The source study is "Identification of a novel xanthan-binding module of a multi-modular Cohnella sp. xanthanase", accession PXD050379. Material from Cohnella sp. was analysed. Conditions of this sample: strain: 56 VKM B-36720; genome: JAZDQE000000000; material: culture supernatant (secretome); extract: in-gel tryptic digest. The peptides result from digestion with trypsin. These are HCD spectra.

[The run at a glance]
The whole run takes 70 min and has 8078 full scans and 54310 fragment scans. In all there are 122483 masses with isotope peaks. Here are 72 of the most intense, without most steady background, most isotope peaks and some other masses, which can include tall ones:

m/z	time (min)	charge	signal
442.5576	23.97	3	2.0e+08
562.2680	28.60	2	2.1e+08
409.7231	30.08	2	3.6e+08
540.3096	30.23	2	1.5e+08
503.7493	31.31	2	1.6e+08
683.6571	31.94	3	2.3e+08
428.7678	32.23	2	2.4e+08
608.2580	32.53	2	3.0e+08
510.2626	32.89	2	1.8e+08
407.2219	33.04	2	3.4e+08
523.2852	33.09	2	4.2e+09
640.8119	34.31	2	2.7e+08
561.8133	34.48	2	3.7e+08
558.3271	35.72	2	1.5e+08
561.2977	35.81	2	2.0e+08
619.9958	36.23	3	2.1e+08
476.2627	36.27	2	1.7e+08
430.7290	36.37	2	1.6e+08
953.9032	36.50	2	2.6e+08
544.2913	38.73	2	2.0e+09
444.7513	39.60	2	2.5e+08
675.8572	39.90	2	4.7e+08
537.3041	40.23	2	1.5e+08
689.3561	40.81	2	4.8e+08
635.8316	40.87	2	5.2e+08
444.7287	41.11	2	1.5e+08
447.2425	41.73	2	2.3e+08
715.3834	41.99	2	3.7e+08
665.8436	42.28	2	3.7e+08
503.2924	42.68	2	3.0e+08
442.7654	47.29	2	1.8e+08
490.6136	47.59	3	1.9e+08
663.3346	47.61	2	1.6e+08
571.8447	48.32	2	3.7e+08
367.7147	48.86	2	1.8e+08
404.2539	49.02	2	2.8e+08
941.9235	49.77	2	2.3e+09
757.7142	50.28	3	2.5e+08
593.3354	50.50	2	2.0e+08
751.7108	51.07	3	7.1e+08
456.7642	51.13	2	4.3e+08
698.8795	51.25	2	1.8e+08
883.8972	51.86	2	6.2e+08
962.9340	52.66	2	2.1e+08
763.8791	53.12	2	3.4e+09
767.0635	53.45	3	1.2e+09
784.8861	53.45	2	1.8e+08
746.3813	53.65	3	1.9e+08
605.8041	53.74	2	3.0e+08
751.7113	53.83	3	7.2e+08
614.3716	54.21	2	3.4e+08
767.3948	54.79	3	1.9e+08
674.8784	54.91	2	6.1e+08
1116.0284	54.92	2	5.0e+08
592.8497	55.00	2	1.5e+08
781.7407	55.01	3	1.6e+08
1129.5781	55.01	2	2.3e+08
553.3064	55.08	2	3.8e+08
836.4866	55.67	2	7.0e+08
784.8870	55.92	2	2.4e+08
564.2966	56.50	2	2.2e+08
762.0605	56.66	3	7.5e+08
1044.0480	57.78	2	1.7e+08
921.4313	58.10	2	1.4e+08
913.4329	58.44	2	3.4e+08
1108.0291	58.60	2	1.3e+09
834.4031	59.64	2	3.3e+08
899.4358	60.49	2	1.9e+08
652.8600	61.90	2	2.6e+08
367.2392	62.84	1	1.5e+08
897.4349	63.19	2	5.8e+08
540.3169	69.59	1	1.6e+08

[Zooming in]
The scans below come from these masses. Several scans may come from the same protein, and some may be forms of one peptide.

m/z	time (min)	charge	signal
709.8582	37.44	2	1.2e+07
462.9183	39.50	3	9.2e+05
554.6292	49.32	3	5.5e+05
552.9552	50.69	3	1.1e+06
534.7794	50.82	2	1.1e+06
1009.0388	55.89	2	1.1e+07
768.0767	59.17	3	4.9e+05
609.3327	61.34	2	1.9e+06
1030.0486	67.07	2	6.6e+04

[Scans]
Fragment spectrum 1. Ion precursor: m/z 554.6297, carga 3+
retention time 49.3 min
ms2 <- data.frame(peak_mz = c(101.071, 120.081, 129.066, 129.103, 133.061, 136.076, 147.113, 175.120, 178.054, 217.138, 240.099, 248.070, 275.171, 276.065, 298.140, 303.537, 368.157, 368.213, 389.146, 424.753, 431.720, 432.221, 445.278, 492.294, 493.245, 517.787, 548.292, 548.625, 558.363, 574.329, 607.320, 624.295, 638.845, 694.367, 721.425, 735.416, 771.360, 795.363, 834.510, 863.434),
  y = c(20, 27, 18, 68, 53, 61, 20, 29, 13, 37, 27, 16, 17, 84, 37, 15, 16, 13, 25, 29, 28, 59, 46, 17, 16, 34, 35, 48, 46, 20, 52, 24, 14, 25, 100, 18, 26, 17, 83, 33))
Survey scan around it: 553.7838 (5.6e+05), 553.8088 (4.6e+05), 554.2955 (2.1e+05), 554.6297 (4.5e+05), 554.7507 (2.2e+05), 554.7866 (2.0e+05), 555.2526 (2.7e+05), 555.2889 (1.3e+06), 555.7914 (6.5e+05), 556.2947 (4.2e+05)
Sequences that fit:
  QQQEIADLKDFVAR via the M+1 peak	very high, 99%
From: ABC-F family ATP-binding cassette domain-containing protein (KB449_04810, A0ABT6TBQ9, Cohnella hashimotonis)
Interpreted peaks: 101.071 a1 | 120.081 immonium F | 175.120 y1 | 240.099 b2-NH3 | 368.157 b3-NH3 | 368.213 y6 2+ | 424.753 y7 2+ | 492.294 y4 | 517.787 y9 2+ | 548.292 prec-H2O 3+ | 548.625 prec-H2O 3+ M+1 | 574.329 y10 2+ | 607.320 y5 | 638.845 y11 2+ | 694.367 y12-NH3 2+ | 735.416 y6 | 795.363 b7-H2O

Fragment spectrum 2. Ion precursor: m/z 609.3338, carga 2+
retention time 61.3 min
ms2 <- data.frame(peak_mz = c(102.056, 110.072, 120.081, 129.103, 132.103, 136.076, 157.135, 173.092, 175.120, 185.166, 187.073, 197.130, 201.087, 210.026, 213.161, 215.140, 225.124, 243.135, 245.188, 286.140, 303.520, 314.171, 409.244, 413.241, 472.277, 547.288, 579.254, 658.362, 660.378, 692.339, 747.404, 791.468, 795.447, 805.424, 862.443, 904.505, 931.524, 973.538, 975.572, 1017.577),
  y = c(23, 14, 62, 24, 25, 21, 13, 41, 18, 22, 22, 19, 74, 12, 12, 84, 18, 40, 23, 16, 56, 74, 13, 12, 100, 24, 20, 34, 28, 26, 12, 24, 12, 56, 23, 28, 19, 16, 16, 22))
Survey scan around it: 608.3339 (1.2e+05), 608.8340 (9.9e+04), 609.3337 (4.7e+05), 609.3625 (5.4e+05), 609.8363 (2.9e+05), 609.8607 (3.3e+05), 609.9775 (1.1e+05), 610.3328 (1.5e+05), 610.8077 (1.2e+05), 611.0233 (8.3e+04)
Sequences that fit:
  AELVFWPLDK	very high, 99%
From: Signal peptidase I (lepB, A0ABT6TK68, Cohnella hashimotonis)
Interpreted peaks: 102.056 immonium E | 120.081 immonium F | 129.103 y1-H2O | 173.092 a2 | 185.166 int(LV-CO) | 201.087 b2 | 213.161 int(LV) | 215.140 int(EL-CO) | 225.124 int(EL-H2O) | 243.135 int(EL) | 314.171 b3 | 413.241 b4 | 472.277 y4 | 658.362 y5 | 805.424 y6 | 1017.577 y8

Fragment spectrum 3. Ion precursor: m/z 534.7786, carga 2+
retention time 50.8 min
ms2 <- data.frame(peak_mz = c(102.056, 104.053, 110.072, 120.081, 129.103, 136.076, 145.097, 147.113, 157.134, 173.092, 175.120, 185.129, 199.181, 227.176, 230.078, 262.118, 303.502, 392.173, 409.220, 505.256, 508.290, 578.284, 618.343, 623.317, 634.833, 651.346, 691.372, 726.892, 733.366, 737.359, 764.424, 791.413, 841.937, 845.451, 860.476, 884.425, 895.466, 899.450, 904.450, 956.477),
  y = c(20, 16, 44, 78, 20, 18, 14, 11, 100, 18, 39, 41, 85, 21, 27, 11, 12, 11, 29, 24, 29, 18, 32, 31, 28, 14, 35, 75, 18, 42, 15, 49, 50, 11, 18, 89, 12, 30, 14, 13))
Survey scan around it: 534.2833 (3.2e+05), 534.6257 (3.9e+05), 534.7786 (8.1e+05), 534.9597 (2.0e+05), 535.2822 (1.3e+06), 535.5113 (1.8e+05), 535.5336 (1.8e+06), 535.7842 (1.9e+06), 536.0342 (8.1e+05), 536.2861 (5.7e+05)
Sequences that fit:
  AIFNDVSFR	very high, 99%
From: ABC-F family ATP-binding cassette domain-containing protein (KB449_04810, A0ABT6TBQ9, Cohnella hashimotonis)
Interpreted peaks: 120.081 immonium F | 157.134 a2 | 175.120 y1 | 185.129 b2 | 409.220 y3 | 508.290 y4 | 623.317 y5 | 737.359 y6 | 884.425 y7

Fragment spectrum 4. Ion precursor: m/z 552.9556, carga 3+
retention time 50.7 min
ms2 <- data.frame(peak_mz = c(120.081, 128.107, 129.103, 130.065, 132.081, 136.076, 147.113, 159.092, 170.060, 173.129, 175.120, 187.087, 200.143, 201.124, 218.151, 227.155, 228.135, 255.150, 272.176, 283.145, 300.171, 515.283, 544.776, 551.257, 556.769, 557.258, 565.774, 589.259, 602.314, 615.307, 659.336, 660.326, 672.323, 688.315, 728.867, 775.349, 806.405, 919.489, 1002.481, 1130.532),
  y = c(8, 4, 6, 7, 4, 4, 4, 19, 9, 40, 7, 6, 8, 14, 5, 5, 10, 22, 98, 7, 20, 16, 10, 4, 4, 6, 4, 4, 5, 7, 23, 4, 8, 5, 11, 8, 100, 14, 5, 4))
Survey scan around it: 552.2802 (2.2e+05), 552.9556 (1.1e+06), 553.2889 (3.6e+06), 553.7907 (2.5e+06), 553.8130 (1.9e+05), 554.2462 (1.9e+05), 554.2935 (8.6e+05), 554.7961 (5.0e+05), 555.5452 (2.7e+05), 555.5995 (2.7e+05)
Sequences that fit:
  SILNVQNLSHGFGDR	very high, 99%
From: ABC-F family ATP-binding cassette domain-containing protein (KB449_04810, A0ABT6TBQ9, Cohnella hashimotonis)
Interpreted peaks: 120.081 immonium F | 173.129 a2 | 175.120 y1 | 201.124 b2 | 551.257 y5 | 556.769 y10-H2O 2+ | 557.258 y10-NH3 2+ | 565.774 y10 2+ | 615.307 y11 2+ | 672.323 y12 2+ | 688.315 y6 | 728.867 y13 2+ | 775.349 y7 | 1002.481 y9 | 1130.532 y10

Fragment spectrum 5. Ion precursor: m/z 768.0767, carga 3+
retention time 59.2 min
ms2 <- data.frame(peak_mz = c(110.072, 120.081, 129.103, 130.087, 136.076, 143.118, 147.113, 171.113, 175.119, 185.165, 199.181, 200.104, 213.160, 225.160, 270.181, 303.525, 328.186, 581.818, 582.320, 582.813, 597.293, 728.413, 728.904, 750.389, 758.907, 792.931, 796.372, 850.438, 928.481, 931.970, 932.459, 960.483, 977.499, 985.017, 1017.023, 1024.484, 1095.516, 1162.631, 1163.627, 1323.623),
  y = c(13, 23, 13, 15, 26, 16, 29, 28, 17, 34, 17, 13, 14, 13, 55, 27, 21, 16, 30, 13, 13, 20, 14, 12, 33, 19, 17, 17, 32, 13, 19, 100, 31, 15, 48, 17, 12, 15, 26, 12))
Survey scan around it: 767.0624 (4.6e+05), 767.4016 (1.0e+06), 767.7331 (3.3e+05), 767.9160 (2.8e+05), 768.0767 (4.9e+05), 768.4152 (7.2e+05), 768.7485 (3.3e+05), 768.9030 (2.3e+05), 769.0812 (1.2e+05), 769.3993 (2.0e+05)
Sequences that fit:
  GLVIGYDEPLSRPVD[Methyl]LLM[Oxidation]ER	very low, 20%
  GLVIGYDEPLSRPVDLLM[Oxidation]E[Methyl]R	very low, 10%
  GLVIGYDEPLSR[Methyl]PVDLLM[Oxidation]ER	very low, 5%
The doubt is over which residue is modified.
From: ABC-F family ATP-binding cassette domain-containing protein (KB449_04810, A0ABT6TBQ9, Cohnella hashimotonis), if the peptide is right
Interpreted peaks under the best match: 136.076 immonium Y | 143.118 a2 | 171.113 b2 | 175.119 y1 | 270.181 b3 | 728.413 y12 2+ | 792.931 y13 2+ | 850.438 y14 2+ | 928.481 y16-CH4SO 2+ | 931.970 y15 2+ | 960.483 y16 2+ | 1017.023 y17 2+

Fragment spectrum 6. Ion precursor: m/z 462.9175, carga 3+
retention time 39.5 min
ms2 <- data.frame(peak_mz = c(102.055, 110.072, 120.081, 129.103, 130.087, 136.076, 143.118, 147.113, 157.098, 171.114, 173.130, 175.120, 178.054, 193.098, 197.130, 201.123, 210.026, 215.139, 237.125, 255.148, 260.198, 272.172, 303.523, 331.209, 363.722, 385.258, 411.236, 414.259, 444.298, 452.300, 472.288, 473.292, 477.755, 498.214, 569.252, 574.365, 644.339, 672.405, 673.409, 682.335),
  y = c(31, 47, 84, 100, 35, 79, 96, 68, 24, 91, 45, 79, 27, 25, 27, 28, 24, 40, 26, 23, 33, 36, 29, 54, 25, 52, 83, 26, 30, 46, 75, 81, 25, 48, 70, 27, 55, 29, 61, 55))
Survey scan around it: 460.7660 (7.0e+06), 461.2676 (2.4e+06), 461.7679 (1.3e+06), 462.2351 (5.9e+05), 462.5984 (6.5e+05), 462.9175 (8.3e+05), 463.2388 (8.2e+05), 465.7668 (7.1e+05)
Sequences that fit:
  VGYLDQHSVLQK	high, 90%
From: ABC-F family ATP-binding cassette domain-containing protein (KB449_04810, A0ABT6TBQ9, Cohnella hashimotonis)
Interpreted peaks: 110.072 immonium H | 129.103 a2 | 130.087 y1-NH3 | 136.076 immonium Y | 147.113 y1 | 157.098 b2 | 411.236 y7-H2O 2+ | 477.755 y8 2+ | 574.365 y5 | 644.339 y11 2+

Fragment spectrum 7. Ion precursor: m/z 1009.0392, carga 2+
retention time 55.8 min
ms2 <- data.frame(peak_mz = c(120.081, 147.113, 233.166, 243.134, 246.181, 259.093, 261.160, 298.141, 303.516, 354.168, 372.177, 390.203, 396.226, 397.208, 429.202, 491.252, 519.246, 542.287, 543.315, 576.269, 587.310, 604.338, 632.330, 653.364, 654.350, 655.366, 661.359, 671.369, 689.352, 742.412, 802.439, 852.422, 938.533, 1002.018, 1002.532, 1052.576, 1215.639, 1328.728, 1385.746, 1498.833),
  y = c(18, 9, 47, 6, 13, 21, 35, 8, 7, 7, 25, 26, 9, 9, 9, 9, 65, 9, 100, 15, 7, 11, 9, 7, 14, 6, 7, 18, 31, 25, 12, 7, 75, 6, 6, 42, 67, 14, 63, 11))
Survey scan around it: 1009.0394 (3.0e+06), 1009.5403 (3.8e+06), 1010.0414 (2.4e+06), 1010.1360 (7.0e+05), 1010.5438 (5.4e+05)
Sequences that fit:
  FIEEIGIYNPVAQPAEVK	very high, 99%
From: Small ribosomal subunit protein bS16 (rpsP, A0ABT6THE4, Cohnella hashimotonis)
Interpreted peaks: 120.081 immonium F | 147.113 y1 | 233.166 a2 | 243.134 int(IE) | 246.181 y2 | 259.093 int(EE) | 261.160 b2 | 298.141 int(PAE) | 354.168 int(IEE-H2O) | 372.177 int(IEE) | 390.203 b3 | 396.226 int(PVAQ) | 397.208 int(PAEV) | 429.202 int(EEIG) | 491.252 a4 | 519.246 b4 | 543.315 y5 | 604.338 a5 | 632.330 b5 | 653.364 y6-H2O | 654.350 y6-NH3 | 661.359 a6 | 671.369 y6 | 689.352 b6 | 742.412 y7 | 802.439 b7 | 938.533 y9 | 1052.576 y10 | 1215.639 y11 | 1328.728 y12 | 1385.746 y13 | 1498.833 y14

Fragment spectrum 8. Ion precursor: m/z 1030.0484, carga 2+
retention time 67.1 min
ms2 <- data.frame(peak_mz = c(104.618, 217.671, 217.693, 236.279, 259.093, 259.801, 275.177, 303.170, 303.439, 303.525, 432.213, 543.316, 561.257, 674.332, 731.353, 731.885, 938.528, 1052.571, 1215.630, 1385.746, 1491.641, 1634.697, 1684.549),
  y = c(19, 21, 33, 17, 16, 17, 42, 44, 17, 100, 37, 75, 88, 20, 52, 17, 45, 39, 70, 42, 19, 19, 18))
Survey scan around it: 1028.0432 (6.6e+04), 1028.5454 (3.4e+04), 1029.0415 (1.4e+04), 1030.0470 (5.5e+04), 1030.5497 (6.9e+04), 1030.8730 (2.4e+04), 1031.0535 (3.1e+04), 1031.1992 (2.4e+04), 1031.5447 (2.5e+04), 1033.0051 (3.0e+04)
Against scan 7, this peptide measures about 42.02 Da heavier. The peaks in common include that scan's y5, y9, y10, y11 and y13. Moved by the same mass: scan 7's b2 to 303.170, b3 to 432.213, b4 to 561.257, b5 to 674.332, b6 to 731.353.
Sequences that fit:
  [Acetyl]-FIEEIGIYNPVAQPAEVK	high, 90%
From: Small ribosomal subunit protein bS16 (rpsP, A0ABT6THE4, Cohnella hashimotonis)
Interpreted peaks: 259.093 int(EE) | 275.177 a2 | 303.170 b2 | 432.213 b3 | 543.316 y5 | 561.257 b4 | 674.332 b5 | 731.353 b6 | 938.528 y9 | 1052.571 y10 | 1215.630 y11 | 1385.746 y13

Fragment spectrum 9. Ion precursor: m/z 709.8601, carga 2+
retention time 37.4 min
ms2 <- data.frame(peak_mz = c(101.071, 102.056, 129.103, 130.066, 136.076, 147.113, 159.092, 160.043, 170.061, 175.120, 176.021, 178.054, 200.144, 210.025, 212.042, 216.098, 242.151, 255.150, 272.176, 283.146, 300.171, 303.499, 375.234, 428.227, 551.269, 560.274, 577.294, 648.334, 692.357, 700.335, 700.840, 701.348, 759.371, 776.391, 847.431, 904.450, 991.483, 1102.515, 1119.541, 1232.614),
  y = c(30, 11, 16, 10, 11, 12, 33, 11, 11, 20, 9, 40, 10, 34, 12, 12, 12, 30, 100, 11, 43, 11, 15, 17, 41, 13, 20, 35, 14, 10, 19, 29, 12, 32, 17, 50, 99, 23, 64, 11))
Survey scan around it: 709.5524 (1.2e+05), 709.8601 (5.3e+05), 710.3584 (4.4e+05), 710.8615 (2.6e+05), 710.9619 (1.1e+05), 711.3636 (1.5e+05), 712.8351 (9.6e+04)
Sequences that fit:
  WLQSGAQASDTVR	very high, 99%
From: Small ribosomal subunit protein bS16 (rpsP, A0ABT6THE4, Cohnella hashimotonis)
Interpreted peaks: 101.071 immonium Q | 159.092 immonium W | 175.120 y1 | 216.098 int(QS) | 242.151 int(LQ) | 272.176 a2 | 300.171 b2 | 375.234 y3 | 428.227 b3 | 551.269 y11-H2O 2+ | 560.274 y11 2+ | 577.294 y5 | 648.334 y6 | 701.348 prec-NH3 2+ | 759.371 y7-NH3 | 776.391 y7 | 847.431 y8 | 904.450 y9 | 991.483 y10 | 1102.515 y11-NH3 | 1119.541 y11 | 1232.614 y12

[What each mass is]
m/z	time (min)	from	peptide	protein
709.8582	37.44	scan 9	WLQSGAQASDTVR	rpsP
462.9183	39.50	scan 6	VGYLDQHSVLQK	ABC-F family ATP-binding cassette domain-containing protein (A0ABT6TBQ9)
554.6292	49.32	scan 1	QQQEIADLKDFVAR via the M+1 peak	ABC-F family ATP-binding cassette domain-containing protein (A0ABT6TBQ9)
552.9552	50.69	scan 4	SILNVQNLSHGFGDR	ABC-F family ATP-binding cassette domain-containing protein (A0ABT6TBQ9)
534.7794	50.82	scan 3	AIFNDVSFR	ABC-F family ATP-binding cassette domain-containing protein (A0ABT6TBQ9)
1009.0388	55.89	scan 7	FIEEIGIYNPVAQPAEVK	rpsP
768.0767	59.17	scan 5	GLVIGYDEPLSRPVD[Methyl]LLM[Oxidation]ER (only a guess)	ABC-F family ATP-binding cassette domain-containing protein (A0ABT6TBQ9), if the peptide is right
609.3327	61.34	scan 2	AELVFWPLDK	lepB
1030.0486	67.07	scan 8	[Acetyl]-FIEEIGIYNPVAQPAEVK	rpsP

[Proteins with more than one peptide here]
- Scans 1, 3, 4 and 6: 4 peptides of ABC-F family ATP-binding cassette domain-containing protein (KB449_04810, A0ABT6TBQ9, Cohnella hashimotonis). These scans cover residues 2-25, 68-79 and 265-278 of its 518 residues. Scan 5 may belong here too.
- Scans 7, 8 and 9: 2 peptides of Small ribosomal subunit protein bS16 (rpsP, A0ABT6THE4, Cohnella hashimotonis). These scans cover residues 33-50 and 59-71 of its 90 residues.